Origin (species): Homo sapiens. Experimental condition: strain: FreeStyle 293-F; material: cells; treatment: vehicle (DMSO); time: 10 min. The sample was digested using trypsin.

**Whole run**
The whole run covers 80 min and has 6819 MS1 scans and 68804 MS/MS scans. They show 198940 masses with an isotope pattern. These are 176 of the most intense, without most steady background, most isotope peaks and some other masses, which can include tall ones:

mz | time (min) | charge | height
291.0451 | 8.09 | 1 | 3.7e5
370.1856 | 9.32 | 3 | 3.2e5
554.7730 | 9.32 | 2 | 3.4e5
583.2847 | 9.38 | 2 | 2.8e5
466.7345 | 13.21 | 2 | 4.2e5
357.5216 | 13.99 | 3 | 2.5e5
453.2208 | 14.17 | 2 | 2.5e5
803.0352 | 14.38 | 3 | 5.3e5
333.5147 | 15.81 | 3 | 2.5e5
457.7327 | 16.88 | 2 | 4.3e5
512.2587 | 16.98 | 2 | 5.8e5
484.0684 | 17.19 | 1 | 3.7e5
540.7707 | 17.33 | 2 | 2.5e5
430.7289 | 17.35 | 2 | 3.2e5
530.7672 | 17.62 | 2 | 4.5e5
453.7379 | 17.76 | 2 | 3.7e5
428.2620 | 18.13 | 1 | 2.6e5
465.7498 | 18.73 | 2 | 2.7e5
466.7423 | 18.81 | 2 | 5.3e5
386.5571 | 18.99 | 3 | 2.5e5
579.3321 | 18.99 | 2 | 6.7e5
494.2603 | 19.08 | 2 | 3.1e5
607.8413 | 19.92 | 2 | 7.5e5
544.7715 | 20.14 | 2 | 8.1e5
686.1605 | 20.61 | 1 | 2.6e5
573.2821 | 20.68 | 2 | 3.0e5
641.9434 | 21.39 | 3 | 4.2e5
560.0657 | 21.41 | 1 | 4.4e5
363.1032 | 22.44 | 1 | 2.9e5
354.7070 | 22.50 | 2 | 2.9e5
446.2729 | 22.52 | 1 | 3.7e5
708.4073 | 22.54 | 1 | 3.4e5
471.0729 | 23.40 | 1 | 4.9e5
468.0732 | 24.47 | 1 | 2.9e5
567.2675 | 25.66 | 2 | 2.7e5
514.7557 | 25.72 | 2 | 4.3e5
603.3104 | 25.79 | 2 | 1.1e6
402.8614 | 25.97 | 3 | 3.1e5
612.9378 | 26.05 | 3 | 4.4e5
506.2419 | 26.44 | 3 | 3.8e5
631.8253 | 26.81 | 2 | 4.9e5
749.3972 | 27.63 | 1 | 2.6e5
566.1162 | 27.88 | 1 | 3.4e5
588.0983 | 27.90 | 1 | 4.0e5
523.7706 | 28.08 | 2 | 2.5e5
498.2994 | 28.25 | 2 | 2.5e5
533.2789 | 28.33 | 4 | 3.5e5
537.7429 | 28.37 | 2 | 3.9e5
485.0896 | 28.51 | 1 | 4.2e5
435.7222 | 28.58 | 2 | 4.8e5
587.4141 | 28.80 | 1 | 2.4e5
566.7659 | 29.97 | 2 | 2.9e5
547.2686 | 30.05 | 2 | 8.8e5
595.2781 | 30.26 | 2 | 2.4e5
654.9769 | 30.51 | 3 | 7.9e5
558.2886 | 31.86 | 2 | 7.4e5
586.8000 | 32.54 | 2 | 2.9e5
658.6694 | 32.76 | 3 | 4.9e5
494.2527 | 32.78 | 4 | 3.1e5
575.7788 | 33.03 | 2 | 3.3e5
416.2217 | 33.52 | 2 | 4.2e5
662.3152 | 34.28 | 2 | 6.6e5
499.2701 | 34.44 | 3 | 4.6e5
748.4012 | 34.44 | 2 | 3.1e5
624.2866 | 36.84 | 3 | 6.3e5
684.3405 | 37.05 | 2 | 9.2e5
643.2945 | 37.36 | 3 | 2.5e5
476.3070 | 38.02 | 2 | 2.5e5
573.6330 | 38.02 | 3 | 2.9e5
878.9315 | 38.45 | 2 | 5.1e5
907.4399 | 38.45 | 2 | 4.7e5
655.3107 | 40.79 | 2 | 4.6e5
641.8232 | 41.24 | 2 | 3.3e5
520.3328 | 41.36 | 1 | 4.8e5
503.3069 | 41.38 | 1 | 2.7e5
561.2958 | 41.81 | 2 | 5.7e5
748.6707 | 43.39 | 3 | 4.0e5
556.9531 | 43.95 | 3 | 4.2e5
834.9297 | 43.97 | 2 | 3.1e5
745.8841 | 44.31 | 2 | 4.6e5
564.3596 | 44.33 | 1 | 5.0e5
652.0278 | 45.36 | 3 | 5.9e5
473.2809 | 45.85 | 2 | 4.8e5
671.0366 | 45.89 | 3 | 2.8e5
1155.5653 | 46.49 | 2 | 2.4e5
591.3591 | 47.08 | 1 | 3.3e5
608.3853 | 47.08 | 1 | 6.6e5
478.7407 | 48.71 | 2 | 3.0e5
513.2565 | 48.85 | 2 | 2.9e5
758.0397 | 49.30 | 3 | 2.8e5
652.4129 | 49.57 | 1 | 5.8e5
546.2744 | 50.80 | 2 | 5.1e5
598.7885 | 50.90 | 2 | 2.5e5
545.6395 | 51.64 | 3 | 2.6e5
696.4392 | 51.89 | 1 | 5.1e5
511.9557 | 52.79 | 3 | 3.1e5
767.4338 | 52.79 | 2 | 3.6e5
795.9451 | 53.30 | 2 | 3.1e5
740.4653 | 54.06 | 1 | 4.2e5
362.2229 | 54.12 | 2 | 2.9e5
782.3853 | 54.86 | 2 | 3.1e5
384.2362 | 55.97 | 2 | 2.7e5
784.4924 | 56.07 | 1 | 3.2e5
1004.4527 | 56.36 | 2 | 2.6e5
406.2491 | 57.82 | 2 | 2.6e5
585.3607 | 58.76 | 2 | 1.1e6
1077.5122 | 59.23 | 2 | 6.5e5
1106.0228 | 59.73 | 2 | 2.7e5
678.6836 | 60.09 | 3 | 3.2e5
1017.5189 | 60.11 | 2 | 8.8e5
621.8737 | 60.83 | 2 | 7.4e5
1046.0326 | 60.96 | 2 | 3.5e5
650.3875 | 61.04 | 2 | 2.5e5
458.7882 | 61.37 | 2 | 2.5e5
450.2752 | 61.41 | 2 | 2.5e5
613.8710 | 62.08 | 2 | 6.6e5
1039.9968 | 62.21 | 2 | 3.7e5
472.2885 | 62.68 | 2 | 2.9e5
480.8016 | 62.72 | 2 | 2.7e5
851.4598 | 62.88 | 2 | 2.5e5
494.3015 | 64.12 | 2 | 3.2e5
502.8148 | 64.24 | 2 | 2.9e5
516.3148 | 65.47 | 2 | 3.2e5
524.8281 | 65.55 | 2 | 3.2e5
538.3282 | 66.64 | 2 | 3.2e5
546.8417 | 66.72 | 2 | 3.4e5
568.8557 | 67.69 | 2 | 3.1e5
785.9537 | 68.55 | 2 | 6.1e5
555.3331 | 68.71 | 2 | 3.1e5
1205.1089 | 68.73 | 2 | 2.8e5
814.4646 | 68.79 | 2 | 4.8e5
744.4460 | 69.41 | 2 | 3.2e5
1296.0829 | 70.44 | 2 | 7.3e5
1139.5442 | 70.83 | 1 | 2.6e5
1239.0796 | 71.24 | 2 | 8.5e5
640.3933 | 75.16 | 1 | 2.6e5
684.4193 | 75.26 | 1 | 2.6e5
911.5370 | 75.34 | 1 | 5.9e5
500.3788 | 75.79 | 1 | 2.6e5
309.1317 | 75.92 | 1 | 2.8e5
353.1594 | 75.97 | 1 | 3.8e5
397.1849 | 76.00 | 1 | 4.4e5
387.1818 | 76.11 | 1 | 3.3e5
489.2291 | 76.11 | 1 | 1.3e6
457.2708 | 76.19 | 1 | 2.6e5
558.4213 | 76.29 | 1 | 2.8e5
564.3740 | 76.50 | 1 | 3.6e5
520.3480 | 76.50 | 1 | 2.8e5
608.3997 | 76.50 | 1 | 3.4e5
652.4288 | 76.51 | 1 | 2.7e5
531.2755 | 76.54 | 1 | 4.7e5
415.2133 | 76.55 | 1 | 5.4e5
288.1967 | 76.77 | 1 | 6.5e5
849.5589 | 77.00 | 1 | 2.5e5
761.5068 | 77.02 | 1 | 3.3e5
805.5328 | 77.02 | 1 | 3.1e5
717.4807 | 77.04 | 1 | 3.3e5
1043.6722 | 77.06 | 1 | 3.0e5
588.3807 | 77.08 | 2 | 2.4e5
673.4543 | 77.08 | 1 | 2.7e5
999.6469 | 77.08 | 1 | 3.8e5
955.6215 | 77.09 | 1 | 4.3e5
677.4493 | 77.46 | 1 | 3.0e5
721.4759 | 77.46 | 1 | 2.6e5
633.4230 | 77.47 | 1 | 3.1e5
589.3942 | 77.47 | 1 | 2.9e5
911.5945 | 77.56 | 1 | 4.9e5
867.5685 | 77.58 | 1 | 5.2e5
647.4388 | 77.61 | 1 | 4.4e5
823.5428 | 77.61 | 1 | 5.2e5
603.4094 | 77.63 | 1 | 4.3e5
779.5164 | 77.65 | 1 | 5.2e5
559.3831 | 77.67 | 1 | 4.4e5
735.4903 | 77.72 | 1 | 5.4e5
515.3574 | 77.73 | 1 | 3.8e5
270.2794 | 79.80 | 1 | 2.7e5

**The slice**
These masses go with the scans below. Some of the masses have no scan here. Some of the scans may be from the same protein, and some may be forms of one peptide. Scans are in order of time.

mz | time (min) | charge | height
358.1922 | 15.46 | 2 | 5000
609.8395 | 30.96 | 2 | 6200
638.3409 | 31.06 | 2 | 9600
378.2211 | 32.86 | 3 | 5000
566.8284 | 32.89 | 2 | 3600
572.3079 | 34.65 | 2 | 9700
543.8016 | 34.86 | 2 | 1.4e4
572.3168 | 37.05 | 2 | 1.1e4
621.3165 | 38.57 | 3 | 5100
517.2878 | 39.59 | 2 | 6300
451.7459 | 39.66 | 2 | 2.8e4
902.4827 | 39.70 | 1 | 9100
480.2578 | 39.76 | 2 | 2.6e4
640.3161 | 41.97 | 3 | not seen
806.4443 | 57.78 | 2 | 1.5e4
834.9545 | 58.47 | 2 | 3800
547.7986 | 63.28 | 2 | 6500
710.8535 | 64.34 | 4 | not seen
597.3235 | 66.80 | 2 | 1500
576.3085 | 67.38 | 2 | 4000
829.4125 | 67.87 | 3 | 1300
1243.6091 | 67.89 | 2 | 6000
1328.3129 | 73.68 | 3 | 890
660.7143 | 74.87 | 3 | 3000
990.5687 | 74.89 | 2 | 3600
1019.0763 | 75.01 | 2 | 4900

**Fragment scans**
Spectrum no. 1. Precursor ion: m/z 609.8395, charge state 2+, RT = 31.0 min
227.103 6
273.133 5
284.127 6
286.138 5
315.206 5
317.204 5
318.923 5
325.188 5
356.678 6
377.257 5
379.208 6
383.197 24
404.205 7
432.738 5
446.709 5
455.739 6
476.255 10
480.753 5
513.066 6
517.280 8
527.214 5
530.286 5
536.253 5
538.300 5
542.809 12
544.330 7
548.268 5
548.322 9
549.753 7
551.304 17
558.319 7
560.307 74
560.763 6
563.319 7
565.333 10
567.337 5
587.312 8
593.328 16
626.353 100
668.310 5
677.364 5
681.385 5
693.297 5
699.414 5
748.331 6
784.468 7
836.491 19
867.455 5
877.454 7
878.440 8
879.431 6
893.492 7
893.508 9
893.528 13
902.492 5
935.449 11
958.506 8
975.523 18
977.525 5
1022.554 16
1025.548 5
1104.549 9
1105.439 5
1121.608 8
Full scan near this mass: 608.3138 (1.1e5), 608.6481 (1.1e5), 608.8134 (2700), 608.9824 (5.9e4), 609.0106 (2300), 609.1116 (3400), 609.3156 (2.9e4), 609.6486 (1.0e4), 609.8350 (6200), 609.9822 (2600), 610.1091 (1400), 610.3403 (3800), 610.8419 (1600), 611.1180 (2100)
Matches:
- VPEGPIPPSTPK [0.99]
Source protein: Beta-galactosidase (GLB1, P16278)
Ion assignments: 626.353 (y6) | 836.491 (y8) | 893.508 (y9) | 1022.554 (y10) | 560.307 (y11²⁺) | 383.197 (b4) | 593.328 (b6) | 975.523 (b10) | 551.304 (y11-H2O²⁺) | 565.333 (a6) | 227.103 (int PE) | 284.127 (int PEG) | 286.138 (int PST)

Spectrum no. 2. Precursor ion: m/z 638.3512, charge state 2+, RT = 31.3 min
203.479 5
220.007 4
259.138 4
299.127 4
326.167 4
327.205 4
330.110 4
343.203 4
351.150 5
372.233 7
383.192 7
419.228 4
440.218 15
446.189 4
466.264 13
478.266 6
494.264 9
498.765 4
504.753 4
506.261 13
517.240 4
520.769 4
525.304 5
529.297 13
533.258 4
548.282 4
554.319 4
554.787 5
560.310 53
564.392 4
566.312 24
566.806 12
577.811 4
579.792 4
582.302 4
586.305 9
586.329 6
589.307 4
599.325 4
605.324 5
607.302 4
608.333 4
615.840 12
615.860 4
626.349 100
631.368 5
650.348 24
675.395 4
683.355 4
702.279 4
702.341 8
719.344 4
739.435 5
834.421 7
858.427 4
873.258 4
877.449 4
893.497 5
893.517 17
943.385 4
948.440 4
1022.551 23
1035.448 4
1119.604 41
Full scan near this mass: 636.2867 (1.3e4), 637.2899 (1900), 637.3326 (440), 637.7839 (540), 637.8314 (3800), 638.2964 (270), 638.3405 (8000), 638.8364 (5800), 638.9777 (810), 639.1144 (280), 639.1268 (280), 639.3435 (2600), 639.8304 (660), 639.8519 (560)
Relative to scan 1, the neutral mass is about 57.02 Da heavier. Shared peaks include scan 1's y6, y9, y10 and y11²⁺. Shifted by that mass: scan 1's b4 to 440.218, b6 to 650.348.
Matches:
- [+57.0215]-VPEGPIPPSTPK [0.90]
Source protein: Beta-galactosidase (GLB1, P16278)
Ion assignments: 529.297 (y5) | 626.349 (y6) | 739.435 (y7) | 893.517 (y9) | 1022.551 (y10) | 1119.604 (y11) | 560.310 (y11²⁺) | 383.192 (b3) | 440.218 (b4) | 650.348 (b6) | 327.205 (y3-H2O) | 608.333 (y6-H2O) | 494.264 (int PEGPI)

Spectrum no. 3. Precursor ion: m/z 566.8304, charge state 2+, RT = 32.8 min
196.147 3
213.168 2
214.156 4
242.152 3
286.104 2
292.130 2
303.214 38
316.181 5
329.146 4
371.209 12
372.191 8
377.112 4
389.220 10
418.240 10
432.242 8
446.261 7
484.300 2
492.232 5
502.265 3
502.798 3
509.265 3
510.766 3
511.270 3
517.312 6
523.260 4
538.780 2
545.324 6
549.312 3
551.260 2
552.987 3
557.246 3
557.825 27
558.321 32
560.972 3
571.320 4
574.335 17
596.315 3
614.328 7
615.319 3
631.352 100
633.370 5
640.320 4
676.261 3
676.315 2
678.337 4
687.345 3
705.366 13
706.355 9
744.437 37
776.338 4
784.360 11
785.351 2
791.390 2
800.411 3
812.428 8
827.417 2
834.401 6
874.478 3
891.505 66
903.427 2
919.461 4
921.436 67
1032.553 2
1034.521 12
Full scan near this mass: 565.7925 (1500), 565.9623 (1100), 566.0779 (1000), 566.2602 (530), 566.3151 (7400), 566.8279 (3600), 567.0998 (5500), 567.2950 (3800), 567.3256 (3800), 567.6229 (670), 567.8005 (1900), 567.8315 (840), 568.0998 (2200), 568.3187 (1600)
Matches:
- QIFLGGVDKR [0.99]
Source protein: ADP/ATP translocase 2 (SLC25A5, P05141)
Ion assignments: 303.214 (y2) | 418.240 (y3) | 517.312 (y4) | 574.335 (y5) | 631.352 (y6) | 316.181 (y6²⁺) | 744.437 (y7) | 891.505 (y8) | 446.261 (y8²⁺) | 502.798 (y9²⁺) | 242.152 (b2) | 389.220 (b3) | 614.328 (y6-NH3) | 874.478 (y8-NH3) | 371.209 (b3-H2O) | 372.191 (b3-NH3) | 484.300 (b4-H2O) | 812.428 (b8-H2O) | 214.156 (a2) | 557.825 (p-H2O²⁺) | 558.321 (p-NH3²⁺) | 329.146 (int GGVD)

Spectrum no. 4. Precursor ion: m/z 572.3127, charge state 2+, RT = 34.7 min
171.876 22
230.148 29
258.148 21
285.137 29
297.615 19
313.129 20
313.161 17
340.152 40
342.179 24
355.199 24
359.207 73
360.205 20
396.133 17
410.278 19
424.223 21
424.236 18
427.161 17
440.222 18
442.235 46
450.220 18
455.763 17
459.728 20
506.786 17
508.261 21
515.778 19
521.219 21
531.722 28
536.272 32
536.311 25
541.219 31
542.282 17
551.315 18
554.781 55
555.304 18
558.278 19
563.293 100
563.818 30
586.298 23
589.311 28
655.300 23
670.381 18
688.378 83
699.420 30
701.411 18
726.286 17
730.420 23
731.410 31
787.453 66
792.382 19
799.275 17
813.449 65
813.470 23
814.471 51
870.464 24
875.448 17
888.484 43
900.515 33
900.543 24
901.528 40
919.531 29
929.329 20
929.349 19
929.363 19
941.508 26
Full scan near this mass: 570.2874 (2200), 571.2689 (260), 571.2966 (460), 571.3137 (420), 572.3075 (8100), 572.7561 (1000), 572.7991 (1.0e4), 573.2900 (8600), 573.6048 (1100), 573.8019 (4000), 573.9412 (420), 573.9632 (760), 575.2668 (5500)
Matches:
- DQLVVFH[+57.0215]TK [0.70]
Source protein: Unconventional myosin-Id (MYO1D, O94832), if the peptide is right
Ion assignments: 442.235 (y3) | 589.311 (y4) | 688.378 (y5) | 787.453 (y6) | 900.543 (y7) | 555.304 (b5) | 230.148 (y2-H2O) | 424.236 (y3-H2O) | 340.152 (b3-NH3) | 440.222 (b7-NH3²⁺)

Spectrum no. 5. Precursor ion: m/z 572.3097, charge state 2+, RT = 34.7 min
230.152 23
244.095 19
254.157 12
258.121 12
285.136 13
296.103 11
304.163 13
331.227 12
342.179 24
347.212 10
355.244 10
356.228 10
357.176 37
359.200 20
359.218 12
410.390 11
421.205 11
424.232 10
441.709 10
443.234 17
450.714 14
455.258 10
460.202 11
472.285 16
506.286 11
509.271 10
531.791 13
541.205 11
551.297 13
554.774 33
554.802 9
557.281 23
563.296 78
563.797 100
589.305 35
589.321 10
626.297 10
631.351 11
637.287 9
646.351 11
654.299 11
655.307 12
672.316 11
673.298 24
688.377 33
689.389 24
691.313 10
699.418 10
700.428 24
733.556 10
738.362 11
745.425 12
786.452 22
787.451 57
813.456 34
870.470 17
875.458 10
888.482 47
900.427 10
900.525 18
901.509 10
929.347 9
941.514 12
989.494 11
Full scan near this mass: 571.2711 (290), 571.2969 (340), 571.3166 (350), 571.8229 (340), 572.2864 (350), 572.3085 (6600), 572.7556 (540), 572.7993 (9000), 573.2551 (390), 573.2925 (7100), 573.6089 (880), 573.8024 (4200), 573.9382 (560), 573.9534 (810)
Matches:
- DQLVVFH[+57.0215]TK [0.55]
Source protein: Unconventional myosin-Id (MYO1D, O94832), if the peptide is right
Ion assignments: 589.305 (y4) | 688.377 (y5) | 787.451 (y6) | 900.525 (y7) | 244.095 (b2) | 357.176 (b3) | 230.152 (y2-H2O) | 424.232 (y3-H2O) | 506.286 (y8-NH3²⁺) | 563.296 (p-H2O²⁺) | 563.797 (p-NH3²⁺)

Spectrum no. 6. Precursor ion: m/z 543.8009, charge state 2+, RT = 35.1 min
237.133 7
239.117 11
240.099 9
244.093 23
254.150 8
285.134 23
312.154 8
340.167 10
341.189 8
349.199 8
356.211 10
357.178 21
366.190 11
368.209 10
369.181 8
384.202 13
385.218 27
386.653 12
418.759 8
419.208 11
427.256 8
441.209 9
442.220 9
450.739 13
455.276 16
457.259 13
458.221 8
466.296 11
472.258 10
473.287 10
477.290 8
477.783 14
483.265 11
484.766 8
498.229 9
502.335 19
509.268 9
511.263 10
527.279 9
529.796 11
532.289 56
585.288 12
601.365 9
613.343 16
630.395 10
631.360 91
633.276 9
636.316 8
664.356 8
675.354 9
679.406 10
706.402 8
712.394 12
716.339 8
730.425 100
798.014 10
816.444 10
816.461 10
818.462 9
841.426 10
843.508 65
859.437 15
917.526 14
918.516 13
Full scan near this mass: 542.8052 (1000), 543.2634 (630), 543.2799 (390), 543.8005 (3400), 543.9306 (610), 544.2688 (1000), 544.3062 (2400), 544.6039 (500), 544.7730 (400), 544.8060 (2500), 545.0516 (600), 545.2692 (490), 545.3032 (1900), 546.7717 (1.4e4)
Matches:
- DQLVVFHTK [0.99]
Source protein: Unconventional myosin-Id (MYO1D, O94832)
Ion assignments: 385.218 (y3) | 532.289 (y4) | 631.360 (y5) | 730.425 (y6) | 843.508 (y7) | 244.093 (b2) | 357.178 (b3) | 613.343 (y5-H2O) | 285.134 (int FH) | 384.202 (int VFH)

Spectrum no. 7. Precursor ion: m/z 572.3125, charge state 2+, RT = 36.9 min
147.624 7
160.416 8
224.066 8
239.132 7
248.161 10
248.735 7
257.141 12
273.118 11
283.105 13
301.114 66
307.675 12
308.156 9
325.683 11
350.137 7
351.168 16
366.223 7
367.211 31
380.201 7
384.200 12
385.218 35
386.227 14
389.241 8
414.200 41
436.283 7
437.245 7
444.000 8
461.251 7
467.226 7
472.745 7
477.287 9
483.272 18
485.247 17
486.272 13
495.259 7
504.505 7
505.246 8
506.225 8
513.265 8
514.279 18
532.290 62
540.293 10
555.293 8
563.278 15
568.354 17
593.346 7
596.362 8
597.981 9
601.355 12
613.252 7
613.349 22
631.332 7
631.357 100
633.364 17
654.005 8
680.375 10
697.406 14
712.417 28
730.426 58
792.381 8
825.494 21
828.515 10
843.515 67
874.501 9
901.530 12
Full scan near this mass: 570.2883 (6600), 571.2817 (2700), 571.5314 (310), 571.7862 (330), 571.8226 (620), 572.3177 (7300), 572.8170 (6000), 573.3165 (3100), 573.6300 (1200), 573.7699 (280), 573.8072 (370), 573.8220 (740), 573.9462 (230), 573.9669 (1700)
Compared with scan 6, the neutral mass is about 57.02 Da heavier. Recurring here: that scan's y3, y4, y5, y6 and y7. Moved by the same mass: that scan's b2 to 301.114, b3 to 414.200.
Matches:
- [+57.0215]-DQLVVFHTK [0.70]
Source protein: Unconventional myosin-Id (MYO1D, O94832), if the peptide is right
Ion assignments: 248.161 (y2) | 385.218 (y3) | 532.290 (y4) | 631.357 (y5) | 730.426 (y6) | 843.515 (y7) | 301.114 (b2) | 414.200 (b3) | 513.265 (b4) | 367.211 (y3-H2O) | 514.279 (y4-H2O) | 613.349 (y5-H2O) | 712.417 (y6-H2O) | 825.494 (y7-H2O) | 477.287 (y8-H2O²⁺) | 283.105 (b2-H2O) | 495.259 (b4-H2O) | 273.118 (a2) | 483.272 (int VVFH)

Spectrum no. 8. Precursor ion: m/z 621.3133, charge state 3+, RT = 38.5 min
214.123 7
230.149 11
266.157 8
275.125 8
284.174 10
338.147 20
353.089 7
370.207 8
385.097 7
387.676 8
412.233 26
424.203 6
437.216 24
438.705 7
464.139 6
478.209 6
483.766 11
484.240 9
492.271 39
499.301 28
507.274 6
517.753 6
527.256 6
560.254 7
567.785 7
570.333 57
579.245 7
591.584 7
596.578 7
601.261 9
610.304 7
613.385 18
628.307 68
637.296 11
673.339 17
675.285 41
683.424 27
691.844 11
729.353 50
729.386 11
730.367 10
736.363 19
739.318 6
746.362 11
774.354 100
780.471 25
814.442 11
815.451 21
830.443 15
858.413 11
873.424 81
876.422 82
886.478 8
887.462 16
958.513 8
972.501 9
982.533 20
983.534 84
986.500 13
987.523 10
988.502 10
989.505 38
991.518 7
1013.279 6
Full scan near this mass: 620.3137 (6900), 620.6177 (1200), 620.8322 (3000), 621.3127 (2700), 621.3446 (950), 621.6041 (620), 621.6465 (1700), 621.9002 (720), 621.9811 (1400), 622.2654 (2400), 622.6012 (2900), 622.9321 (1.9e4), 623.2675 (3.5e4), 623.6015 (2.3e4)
Matches:
- HHLGDDVVLFTTDGAHK [0.99]
Source protein: Beta-galactosidase (GLB1, P16278)
Ion assignments: 284.174 (y2) | 412.233 (y4) | 527.256 (y5) | 628.307 (y6) | 729.353 (y7) | 876.422 (y8) | 989.505 (y9) | 275.125 (b2) | 560.254 (b5) | 675.285 (b6) | 338.147 (b6²⁺) | 774.354 (b7) | 387.676 (b7²⁺) | 873.424 (b8) | 437.216 (b8²⁺) | 986.500 (b9) | 858.413 (b16²⁺) | 610.304 (y6-H2O) | 746.362 (a7) | 958.513 (a9)

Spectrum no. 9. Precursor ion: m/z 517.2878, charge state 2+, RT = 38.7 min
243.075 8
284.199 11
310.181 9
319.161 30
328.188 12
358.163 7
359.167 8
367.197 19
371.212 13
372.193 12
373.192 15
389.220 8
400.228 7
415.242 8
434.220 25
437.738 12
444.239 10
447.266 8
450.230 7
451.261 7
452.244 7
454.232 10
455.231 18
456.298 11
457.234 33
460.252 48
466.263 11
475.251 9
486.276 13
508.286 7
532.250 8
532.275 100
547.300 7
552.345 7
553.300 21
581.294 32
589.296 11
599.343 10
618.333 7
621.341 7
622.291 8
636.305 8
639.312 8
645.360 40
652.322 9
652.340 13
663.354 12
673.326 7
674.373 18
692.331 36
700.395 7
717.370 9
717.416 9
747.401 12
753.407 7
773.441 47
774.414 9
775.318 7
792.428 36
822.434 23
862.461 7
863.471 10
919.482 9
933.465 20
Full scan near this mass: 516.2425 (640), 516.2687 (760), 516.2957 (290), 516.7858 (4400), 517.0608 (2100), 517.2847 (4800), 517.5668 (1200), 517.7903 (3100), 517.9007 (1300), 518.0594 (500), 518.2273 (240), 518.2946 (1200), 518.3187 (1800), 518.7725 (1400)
Against scan 3, the neutral mass is about 99.09 Da lighter. Recurring here: scan 3's b3. Moved by the same mass: that scan's y3 to 319.161 (y2 here), y5 to 475.251 (y4 here), y6 to 532.275 (y5 here), y7 to 645.360 (y6 here), y8 to 792.428 (y7 here).
Matches:
- QIFLGGVD[+57.0215]K [0.75]
Source protein: ADP/ATP translocase 2 (SLC25A5, P05141) (or a close relative), if the peptide is right
Ion assignments: 319.161 (y2) | 475.251 (y4) | 532.275 (y5) | 645.360 (y6) | 792.428 (y7) | 389.220 (b3) | 774.414 (y7-H2O) | 371.212 (b3-H2O) | 372.193 (b3-NH3) | 508.286 (p-H2O²⁺)

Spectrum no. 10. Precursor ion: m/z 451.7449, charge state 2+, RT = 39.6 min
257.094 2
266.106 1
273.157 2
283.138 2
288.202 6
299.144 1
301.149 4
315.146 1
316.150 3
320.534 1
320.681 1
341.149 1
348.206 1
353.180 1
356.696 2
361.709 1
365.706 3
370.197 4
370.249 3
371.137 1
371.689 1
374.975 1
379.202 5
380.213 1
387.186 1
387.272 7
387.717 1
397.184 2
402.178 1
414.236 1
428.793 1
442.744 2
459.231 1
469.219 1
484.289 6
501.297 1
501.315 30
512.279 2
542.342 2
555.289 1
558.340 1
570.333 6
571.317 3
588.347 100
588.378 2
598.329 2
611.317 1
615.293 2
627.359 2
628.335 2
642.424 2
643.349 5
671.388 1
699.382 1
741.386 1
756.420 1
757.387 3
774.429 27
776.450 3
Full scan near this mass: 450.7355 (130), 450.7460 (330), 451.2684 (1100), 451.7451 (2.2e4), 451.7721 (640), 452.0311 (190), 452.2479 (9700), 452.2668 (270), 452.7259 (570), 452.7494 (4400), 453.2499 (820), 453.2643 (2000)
Matches:
- GAWSNVLR [0.99]
Source protein: ADP/ATP translocase 2 (SLC25A5, P05141) (or a close relative)
Ion assignments: 288.202 (y2) | 387.272 (y3) | 501.315 (y4) | 588.347 (y5) | 774.429 (y6) | 387.717 (y6²⁺) | 315.146 (b3) | 402.178 (b4) | 615.293 (b6) | 370.249 (y3-NH3) | 484.289 (y4-NH3) | 570.333 (y5-H2O) | 571.317 (y5-NH3) | 756.420 (y6-H2O) | 379.202 (y6-NH3²⁺) | 442.744 (p-H2O²⁺) | 301.149 (int SNV) | 414.236 (int SNVL)

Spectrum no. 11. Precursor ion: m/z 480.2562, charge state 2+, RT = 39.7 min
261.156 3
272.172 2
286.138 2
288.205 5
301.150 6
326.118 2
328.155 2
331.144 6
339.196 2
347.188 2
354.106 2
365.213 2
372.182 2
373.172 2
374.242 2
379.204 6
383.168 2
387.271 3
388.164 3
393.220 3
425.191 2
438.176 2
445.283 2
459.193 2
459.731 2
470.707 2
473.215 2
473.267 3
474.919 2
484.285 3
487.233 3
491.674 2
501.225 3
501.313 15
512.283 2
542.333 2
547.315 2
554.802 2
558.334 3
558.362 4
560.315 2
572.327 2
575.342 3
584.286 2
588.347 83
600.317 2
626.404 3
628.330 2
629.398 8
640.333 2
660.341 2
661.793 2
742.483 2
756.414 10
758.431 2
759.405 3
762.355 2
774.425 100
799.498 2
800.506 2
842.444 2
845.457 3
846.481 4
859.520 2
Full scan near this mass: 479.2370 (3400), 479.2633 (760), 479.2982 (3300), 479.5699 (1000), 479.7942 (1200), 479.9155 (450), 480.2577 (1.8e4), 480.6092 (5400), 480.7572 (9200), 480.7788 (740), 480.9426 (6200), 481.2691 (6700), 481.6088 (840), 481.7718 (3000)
Compared with scan 10, this peptide measures about 57.02 Da heavier. Shared peaks include scan 10's y2, y3, y4, y5 and y6. Moved by the same mass: that scan's b4 to 459.193.
Matches:
- [+57.0215]-GAWSNVLR [0.85]
Source protein: ADP/ATP translocase 2 (SLC25A5, P05141) (or a close relative)
Ion assignments: 288.205 (y2) | 387.271 (y3) | 501.313 (y4) | 588.347 (y5) | 774.425 (y6) | 845.457 (y7) | 459.193 (b4) | 484.285 (y4-NH3) | 756.414 (y6-H2O) | 379.204 (y6-NH3²⁺) | 301.150 (int SNV) | 388.164 (int WSN) | 487.233 (int WSNV)

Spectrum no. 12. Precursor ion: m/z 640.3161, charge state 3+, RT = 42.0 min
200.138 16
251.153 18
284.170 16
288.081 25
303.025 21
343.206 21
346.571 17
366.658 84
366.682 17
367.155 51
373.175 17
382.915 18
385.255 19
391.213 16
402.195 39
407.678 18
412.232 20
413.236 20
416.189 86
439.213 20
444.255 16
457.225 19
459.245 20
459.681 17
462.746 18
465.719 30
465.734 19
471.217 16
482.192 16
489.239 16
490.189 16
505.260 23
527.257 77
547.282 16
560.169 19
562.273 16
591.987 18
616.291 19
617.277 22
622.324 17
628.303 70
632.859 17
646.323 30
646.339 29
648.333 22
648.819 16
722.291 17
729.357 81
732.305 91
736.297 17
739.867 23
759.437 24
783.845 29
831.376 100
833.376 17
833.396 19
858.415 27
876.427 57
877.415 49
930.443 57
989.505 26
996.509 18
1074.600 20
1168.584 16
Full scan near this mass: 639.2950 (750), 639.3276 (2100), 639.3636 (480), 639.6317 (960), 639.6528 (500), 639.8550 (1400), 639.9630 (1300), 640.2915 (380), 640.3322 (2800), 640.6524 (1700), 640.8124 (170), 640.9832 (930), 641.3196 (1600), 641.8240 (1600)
Matches:
- [+57.0215]-HHLGDDVVLFTTDGAHK [0.50]
- HH[+57.0215]LGDDVVLFTTDGAHK [0.10]
- H[+57.0215]HLGDDVVLFTTDGAHK [0.10]
The site of the modification is ambiguous.
Source protein: Beta-galactosidase (GLB1, P16278), if the peptide is right
Ion assignments, taking the likeliest candidate: 284.170 (y2) | 412.232 (y4) | 527.257 (y5) | 628.303 (y6) | 729.357 (y7) | 876.427 (y8) | 989.505 (y9) | 617.277 (b5) | 732.305 (b6) | 366.658 (b6²⁺) | 831.376 (b7) | 416.189 (b7²⁺) | 930.443 (b8) | 465.719 (b8²⁺) | 646.323 (b11²⁺) | 858.415 (y8-H2O) | 288.081 (int GDD)

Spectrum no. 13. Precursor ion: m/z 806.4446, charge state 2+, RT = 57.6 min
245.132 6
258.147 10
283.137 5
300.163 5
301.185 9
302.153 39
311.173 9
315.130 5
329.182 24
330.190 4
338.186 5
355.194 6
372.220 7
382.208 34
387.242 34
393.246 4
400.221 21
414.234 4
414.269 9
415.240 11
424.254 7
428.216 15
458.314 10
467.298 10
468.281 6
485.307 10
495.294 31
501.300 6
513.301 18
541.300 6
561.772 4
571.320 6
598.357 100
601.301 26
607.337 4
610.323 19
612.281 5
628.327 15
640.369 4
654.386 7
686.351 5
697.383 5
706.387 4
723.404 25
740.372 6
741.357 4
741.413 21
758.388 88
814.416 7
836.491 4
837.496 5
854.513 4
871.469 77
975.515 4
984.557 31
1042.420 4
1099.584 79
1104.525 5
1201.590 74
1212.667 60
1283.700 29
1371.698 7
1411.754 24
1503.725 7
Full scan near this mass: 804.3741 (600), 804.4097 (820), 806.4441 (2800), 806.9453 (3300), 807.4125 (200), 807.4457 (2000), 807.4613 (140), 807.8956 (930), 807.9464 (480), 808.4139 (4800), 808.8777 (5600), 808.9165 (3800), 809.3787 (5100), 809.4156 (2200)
Matches:
- TVGAALDILC[+57.0215]PSGPIK [0.99]
Source protein: Beta-galactosidase (GLB1, P16278)
Ion assignments: 414.269 (y4) | 501.300 (y5) | 598.357 (y6) | 758.388 (y7) | 871.469 (y8) | 984.557 (y9) | 1099.584 (y10) | 1212.667 (y11) | 1283.700 (y12) | 1411.754 (y14) | 706.387 (y14²⁺) | 258.147 (b3) | 329.182 (b4) | 400.221 (b5) | 513.301 (b6) | 628.327 (b7) | 741.413 (b8) | 854.513 (b9) | 740.372 (y7-H2O) | 741.357 (y7-NH3) | 697.383 (y14-H2O²⁺) | 311.173 (b4-H2O) | 382.208 (b5-H2O) | 495.294 (b6-H2O) | 610.323 (b7-H2O) | 723.404 (b8-H2O) | 836.491 (b9-H2O) | 301.185 (a4) | 485.307 (a6)

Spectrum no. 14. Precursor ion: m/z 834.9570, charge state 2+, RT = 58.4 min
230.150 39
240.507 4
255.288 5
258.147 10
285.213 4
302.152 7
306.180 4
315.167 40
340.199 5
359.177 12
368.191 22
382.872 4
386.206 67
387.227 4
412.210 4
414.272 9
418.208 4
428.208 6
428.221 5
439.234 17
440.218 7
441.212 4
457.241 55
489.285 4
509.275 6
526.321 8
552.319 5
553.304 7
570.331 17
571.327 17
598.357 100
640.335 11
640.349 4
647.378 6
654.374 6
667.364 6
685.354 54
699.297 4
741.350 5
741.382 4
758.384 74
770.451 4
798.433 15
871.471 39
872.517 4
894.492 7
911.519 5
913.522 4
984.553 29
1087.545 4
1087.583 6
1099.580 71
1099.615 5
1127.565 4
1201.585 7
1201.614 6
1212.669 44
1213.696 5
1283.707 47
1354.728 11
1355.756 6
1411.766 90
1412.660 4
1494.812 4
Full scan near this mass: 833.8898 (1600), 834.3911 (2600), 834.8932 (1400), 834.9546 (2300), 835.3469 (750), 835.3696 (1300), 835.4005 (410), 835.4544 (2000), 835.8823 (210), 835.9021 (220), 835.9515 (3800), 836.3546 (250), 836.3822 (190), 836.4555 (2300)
Relative to scan 13, this peptide measures about 57.02 Da heavier. Shared peaks include that scan's y6, y7, y8, y9, y10, y11, y12 and y14. Moved by the same mass: that scan's b3 to 315.167, b4 to 386.206, b5 to 457.241, b6 to 570.331, b7 to 685.354.
Matches:
- [+57.0215]-TVGAALDILC[+57.0215]PSGPIK [0.60]
Source protein: Beta-galactosidase (GLB1, P16278), if the peptide is right
Ion assignments: 414.272 (y4) | 598.357 (y6) | 758.384 (y7) | 871.471 (y8) | 984.553 (y9) | 1099.580 (y10) | 1212.669 (y11) | 1283.707 (y12) | 1354.728 (y13) | 1411.766 (y14) | 258.147 (b2) | 315.167 (b3) | 386.206 (b4) | 457.241 (b5) | 570.331 (b6) | 685.354 (b7) | 798.433 (b8) | 911.519 (b9) | 741.350 (y7-NH3) | 368.191 (b4-H2O) | 439.234 (b5-H2O) | 552.319 (b6-H2O) | 230.150 (a2)

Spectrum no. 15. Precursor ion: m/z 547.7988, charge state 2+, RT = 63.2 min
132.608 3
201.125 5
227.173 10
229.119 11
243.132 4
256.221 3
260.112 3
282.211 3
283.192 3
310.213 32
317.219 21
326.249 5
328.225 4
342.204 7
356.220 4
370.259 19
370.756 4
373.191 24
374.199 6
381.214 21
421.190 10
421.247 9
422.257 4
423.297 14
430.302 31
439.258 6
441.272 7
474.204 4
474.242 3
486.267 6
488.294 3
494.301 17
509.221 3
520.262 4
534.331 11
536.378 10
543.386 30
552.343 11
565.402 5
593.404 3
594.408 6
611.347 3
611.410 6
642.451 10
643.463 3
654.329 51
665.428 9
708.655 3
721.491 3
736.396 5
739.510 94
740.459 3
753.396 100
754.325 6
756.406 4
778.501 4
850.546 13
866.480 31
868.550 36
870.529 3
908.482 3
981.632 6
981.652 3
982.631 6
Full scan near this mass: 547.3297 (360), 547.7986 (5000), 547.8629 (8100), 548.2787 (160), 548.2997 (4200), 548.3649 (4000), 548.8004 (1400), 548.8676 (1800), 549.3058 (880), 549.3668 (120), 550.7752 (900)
Matches:
- DLIVC[+57.0215]LFSK [0.99]
Source protein: Unconventional myosin-Id (MYO1D, O94832)
Ion assignments: 381.214 (y3) | 494.301 (y4) | 654.329 (y5) | 753.396 (y6) | 866.480 (y7) | 229.119 (b2) | 342.204 (b3) | 441.272 (b4) | 201.125 (a2) | 373.191 (int IVC[+57.0215]) | 421.190 (int C[+57.0215]LF) | 520.262 (int VC[+57.0215]LF)
Likely also present: LLEPVLLLGK, charge 2, m/z 547.86; its peaks: 317.219 (y3) | 356.220 (b3) | 430.302 (y4) | 543.386 (y5) | 552.343 (b5) | 665.428 (b6) | 739.510 (y7) | 868.550 (y8) | 981.632 (y9)

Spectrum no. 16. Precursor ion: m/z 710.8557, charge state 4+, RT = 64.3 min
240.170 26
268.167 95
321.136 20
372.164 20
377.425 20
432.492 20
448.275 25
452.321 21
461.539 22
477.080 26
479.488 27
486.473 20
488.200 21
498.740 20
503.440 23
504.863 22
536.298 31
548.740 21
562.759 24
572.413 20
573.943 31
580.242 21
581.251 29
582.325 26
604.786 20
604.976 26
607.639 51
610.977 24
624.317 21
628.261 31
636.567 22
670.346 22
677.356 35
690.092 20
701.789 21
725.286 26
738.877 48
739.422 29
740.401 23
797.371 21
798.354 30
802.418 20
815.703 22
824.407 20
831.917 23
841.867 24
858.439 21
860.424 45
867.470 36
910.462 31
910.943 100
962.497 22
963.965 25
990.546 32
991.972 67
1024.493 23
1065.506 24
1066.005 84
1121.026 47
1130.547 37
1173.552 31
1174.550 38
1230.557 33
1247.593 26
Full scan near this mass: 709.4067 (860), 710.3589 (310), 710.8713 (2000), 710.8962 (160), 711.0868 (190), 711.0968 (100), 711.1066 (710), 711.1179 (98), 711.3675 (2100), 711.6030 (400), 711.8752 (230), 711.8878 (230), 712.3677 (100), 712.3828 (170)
Matches:
- GPLINSEFYTGWLDH[+57.0215]WGQPHSTIK [0.20]
- GPLINSEFYTGWLDHWGQPH[+57.0215]STIK [0.15]
The site of the modification is ambiguous.
Source protein: Beta-galactosidase (GLB1, P16278), if the peptide is right
Ion assignments, taking the likeliest candidate: 448.275 (y4) | 867.470 (y8) | 624.317 (y10²⁺) | 910.462 (y15²⁺) | 991.972 (y16²⁺) | 1065.506 (y17²⁺) | 1173.552 (y19²⁺) | 1230.557 (y20²⁺) | 268.167 (b3) | 582.325 (b6) | 858.439 (b8) | 1121.026 (y18-H2O²⁺) | 240.170 (a3) | 372.164 (int WGQ)

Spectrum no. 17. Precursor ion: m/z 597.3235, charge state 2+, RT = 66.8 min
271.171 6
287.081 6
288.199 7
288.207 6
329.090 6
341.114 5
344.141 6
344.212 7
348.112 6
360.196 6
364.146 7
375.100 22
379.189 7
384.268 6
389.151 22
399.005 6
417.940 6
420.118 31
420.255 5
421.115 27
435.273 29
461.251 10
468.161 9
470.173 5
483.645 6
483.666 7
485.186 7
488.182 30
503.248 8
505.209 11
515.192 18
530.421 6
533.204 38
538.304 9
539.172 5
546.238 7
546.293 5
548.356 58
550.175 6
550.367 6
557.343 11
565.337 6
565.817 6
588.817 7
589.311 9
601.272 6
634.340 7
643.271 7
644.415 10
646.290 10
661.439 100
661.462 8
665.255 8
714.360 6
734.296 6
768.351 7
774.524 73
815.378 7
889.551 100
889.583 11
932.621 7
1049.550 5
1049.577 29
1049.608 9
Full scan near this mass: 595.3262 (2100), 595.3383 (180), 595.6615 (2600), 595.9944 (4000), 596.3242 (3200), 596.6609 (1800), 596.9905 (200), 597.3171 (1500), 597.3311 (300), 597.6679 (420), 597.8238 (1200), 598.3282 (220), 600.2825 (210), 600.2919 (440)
Matches:
- [+57.0215]-SC[+57.0215]DLLLFLR [0.90]
Source protein: Integrator complex assembly factor BRAT1 (BRAT1, Q6PJG6)
Ion assignments: 288.199 (y2) | 435.273 (y3) | 548.356 (y4) | 661.439 (y5) | 774.524 (y6) | 889.551 (y7) | 1049.577 (y8) | 420.118 (b3) | 533.204 (b4) | 646.290 (b5) | 644.415 (y5-NH3) | 287.081 (b2-H2O) | 515.192 (b4-H2O) | 505.209 (a4) | 389.151 (int C[+57.0215]DL)

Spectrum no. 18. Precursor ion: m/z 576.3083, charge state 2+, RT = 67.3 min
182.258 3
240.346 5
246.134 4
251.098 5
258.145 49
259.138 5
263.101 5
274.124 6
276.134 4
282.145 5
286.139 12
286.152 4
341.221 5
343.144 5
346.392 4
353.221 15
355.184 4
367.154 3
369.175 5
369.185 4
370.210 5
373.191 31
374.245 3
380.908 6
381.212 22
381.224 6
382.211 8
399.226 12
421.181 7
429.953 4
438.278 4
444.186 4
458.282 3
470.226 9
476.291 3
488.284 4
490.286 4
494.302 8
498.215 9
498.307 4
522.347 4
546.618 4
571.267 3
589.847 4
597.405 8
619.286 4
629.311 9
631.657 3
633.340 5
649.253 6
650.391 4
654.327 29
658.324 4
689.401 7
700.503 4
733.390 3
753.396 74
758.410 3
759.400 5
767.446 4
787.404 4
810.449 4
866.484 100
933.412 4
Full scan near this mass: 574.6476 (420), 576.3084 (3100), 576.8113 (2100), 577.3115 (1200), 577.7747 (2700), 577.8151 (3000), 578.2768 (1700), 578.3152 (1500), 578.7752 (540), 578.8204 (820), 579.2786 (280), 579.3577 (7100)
Compared with scan 15, the neutral mass is about 57.02 Da heavier. Recurring here: that scan's y3, y4, y5, y6 and y7. Moved by the same mass: that scan's b2 to 286.139, b3 to 399.226.
Matches:
- [+57.0215]-DLIVC[+57.0215]LFSK [0.80]
- D[+57.0215]LIVC[+57.0215]LFSK [0.05]
The site of the modification is ambiguous.
Source protein: Unconventional myosin-Id (MYO1D, O94832)
Ion assignments, taking the likeliest candidate: 381.212 (y3) | 494.302 (y4) | 654.327 (y5) | 753.396 (y6) | 866.484 (y7) | 490.286 (y8²⁺) | 286.139 (b2) | 399.226 (b3) | 658.324 (b5) | 476.291 (y4-H2O) | 258.145 (a2) | 274.124 (int C[+57.0215]L) | 373.191 (int IVC[+57.0215])

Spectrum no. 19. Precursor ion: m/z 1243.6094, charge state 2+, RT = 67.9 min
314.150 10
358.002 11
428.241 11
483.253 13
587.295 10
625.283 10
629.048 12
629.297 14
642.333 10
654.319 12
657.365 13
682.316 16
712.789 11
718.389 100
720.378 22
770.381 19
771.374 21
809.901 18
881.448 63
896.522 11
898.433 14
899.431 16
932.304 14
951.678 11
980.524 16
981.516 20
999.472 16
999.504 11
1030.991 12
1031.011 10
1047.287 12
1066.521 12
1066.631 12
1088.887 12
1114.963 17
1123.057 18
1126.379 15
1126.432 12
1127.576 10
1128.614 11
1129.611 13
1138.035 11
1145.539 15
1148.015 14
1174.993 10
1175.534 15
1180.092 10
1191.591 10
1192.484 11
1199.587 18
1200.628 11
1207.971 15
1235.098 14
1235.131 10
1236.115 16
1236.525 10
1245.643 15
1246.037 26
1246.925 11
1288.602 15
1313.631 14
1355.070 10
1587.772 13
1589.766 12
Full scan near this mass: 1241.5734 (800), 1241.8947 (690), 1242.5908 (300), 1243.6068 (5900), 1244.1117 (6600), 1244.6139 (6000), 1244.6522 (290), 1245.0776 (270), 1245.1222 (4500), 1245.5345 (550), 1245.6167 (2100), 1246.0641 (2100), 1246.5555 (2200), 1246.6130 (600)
Matches:
- AGNLASGGAAGATSLC[+57.0215]FVYPLDFAR [0.90]
Source protein: ADP/ATP translocase 2 (SLC25A5, P05141) (or a close relative)
Ion assignments: 718.389 (y6) | 881.448 (y7) | 980.524 (y8) | 1127.576 (y9) | 770.381 (b10) | 898.433 (b12) | 999.472 (b13) | 1199.587 (b15) | 682.316 (b9-NH3) | 1587.772 (b18-H2O) | 1235.098 (p-NH3²⁺)

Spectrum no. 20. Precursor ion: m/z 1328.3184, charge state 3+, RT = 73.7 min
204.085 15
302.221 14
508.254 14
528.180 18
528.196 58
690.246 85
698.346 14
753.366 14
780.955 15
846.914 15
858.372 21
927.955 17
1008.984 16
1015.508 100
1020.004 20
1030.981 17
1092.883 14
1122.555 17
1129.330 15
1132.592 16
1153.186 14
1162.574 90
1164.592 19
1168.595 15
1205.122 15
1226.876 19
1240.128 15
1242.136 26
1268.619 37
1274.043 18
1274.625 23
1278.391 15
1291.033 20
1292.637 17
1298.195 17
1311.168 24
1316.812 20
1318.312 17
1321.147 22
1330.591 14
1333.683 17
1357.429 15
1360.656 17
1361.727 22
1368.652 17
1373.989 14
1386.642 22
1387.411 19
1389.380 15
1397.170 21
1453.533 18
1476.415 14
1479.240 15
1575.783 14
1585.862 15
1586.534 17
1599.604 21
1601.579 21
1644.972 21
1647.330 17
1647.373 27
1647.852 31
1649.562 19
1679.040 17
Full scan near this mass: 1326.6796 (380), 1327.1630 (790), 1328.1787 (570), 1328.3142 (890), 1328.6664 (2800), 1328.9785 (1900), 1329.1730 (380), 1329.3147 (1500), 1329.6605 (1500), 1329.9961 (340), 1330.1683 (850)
Matches: no peptide assigned

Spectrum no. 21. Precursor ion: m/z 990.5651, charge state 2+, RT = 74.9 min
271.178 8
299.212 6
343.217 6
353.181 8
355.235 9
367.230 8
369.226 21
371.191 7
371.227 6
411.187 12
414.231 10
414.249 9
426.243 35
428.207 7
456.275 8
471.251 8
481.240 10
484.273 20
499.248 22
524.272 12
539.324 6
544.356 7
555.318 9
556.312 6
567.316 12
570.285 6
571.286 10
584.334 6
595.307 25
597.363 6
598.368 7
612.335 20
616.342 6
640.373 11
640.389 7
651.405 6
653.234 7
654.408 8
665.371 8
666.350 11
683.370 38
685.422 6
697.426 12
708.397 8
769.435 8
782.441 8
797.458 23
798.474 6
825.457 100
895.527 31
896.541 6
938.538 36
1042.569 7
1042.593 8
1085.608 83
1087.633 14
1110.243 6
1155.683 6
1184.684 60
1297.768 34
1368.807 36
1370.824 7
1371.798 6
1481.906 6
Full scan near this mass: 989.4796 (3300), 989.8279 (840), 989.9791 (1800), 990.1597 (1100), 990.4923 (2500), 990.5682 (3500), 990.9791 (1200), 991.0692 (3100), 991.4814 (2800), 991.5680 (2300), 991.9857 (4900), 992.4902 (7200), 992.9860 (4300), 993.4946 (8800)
Matches:
- AQGLELALVFLGQTLGPPR [0.99]
Source protein: Integrator complex assembly factor BRAT1 (BRAT1, Q6PJG6)
Ion assignments: 369.226 (y3) | 426.243 (y4) | 539.324 (y5) | 640.373 (y6) | 825.457 (y8) | 938.538 (y9) | 1085.608 (y10) | 1184.684 (y11) | 1297.768 (y12) | 1368.807 (y13) | 1481.906 (y14) | 499.248 (b5) | 612.335 (b6) | 683.370 (b7) | 895.527 (b9) | 1042.593 (b10) | 1155.683 (b11) | 584.334 (y11-NH3²⁺) | 797.458 (y15-NH3²⁺) | 353.181 (b4-NH3) | 481.240 (b5-H2O) | 595.307 (b6-NH3) | 665.371 (b7-H2O) | 666.350 (b7-NH3)

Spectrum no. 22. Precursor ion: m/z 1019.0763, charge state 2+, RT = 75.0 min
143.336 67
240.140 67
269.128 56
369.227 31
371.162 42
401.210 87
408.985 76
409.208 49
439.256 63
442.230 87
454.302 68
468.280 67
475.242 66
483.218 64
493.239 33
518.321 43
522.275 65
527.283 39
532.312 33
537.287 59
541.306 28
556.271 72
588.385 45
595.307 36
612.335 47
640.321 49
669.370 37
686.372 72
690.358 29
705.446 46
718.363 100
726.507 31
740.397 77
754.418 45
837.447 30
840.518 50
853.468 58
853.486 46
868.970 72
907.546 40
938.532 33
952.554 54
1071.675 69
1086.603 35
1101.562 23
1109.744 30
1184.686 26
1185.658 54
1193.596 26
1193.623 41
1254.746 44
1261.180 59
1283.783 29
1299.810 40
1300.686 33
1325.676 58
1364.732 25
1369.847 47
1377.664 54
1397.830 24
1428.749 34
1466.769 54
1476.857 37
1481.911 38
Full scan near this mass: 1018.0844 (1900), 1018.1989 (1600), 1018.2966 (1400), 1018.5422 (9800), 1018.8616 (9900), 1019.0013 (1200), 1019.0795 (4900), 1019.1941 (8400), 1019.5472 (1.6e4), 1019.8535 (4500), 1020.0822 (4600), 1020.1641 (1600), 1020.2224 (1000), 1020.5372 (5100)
Matches:
- [+57.0215]-AQGLELALVFLGQTLGPPR [0.40]
Source protein: Integrator complex assembly factor BRAT1 (BRAT1, Q6PJG6), if the peptide is right
Ion assignments: 369.227 (y3) | 938.532 (y9) | 1184.686 (y11) | 1481.911 (y14) | 556.271 (b5) | 669.370 (b6) | 740.397 (b7) | 853.486 (b8) | 952.554 (b9)

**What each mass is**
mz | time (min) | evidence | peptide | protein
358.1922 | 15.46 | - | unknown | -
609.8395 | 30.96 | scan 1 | VPEGPIPPSTPK | GLB1
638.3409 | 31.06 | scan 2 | [+57.0215]-VPEGPIPPSTPK | GLB1
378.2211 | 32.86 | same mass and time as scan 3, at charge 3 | QIFLGGVDKR | SLC25A5
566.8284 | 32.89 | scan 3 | QIFLGGVDKR | SLC25A5
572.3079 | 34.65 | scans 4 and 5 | DQLVVFH[+57.0215]TK (uncertain) | MYO1D, if the peptide is right
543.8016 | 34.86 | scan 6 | DQLVVFHTK | MYO1D
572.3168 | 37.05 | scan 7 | [+57.0215]-DQLVVFHTK (uncertain) | MYO1D, if the peptide is right
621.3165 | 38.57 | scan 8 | HHLGDDVVLFTTDGAHK | GLB1
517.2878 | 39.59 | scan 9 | QIFLGGVD[+57.0215]K (uncertain) | SLC25A5 (or a close relative), if the peptide is right
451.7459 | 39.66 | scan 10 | GAWSNVLR | SLC25A5 (or a close relative)
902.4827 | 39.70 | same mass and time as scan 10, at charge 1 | GAWSNVLR | SLC25A5 (or a close relative)
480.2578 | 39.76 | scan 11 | [+57.0215]-GAWSNVLR | SLC25A5 (or a close relative)
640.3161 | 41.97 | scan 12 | [+57.0215]-HHLGDDVVLFTTDGAHK (only a guess) | GLB1, if the peptide is right
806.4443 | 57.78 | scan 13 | TVGAALDILC[+57.0215]PSGPIK | GLB1
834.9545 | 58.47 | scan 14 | [+57.0215]-TVGAALDILC[+57.0215]PSGPIK (uncertain) | GLB1, if the peptide is right
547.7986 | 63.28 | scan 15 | DLIVC[+57.0215]LFSK | MYO1D
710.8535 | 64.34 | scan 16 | GPLINSEFYTGWLDH[+57.0215]WGQPHSTIK (only a guess) | GLB1, if the peptide is right
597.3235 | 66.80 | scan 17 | [+57.0215]-SC[+57.0215]DLLLFLR | BRAT1
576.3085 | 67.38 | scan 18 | [+57.0215]-DLIVC[+57.0215]LFSK (site uncertain) | MYO1D
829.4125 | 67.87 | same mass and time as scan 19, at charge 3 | AGNLASGGAAGATSLC[+57.0215]FVYPLDFAR | SLC25A5 (or a close relative)
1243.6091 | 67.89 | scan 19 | AGNLASGGAAGATSLC[+57.0215]FVYPLDFAR | SLC25A5 (or a close relative)
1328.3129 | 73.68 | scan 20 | unknown | -
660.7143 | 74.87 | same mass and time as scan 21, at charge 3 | AQGLELALVFLGQTLGPPR | BRAT1
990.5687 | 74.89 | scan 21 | AQGLELALVFLGQTLGPPR | BRAT1
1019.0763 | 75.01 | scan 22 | [+57.0215]-AQGLELALVFLGQTLGPPR (only a guess) | BRAT1, if the peptide is right

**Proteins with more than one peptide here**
- Scans 1, 2, 8 and 13: 3 peptides of Beta-galactosidase (GLB1, P16278). These scans cover residues 209-225, 360-371 and 384-399 of its 677 residues. Scans 12, 14 and 16 may belong here too.
- Scans 3, 10, 11 and 19: 3 peptides of ADP/ATP translocase 2 (SLC25A5, P05141). These scans cover residues 97-106, 114-138 and 273-280 of its 298 residues. 2 of the peptides could also come from a close relative. Scan 9 may belong here too.
- Scans 6, 15 and 18: 2 peptides of Unconventional myosin-Id (MYO1D, O94832). These scans cover residues 914-922 and 926-934 of its 1006 residues. Scans 4, 5 and 7 may belong here too.
- Scans 17 and 21: 2 peptides of Integrator complex assembly factor BRAT1 (BRAT1, Q6PJG6). These scans cover residues 652-670 and 719-727 of its 821 residues. Scan 22 may belong here too.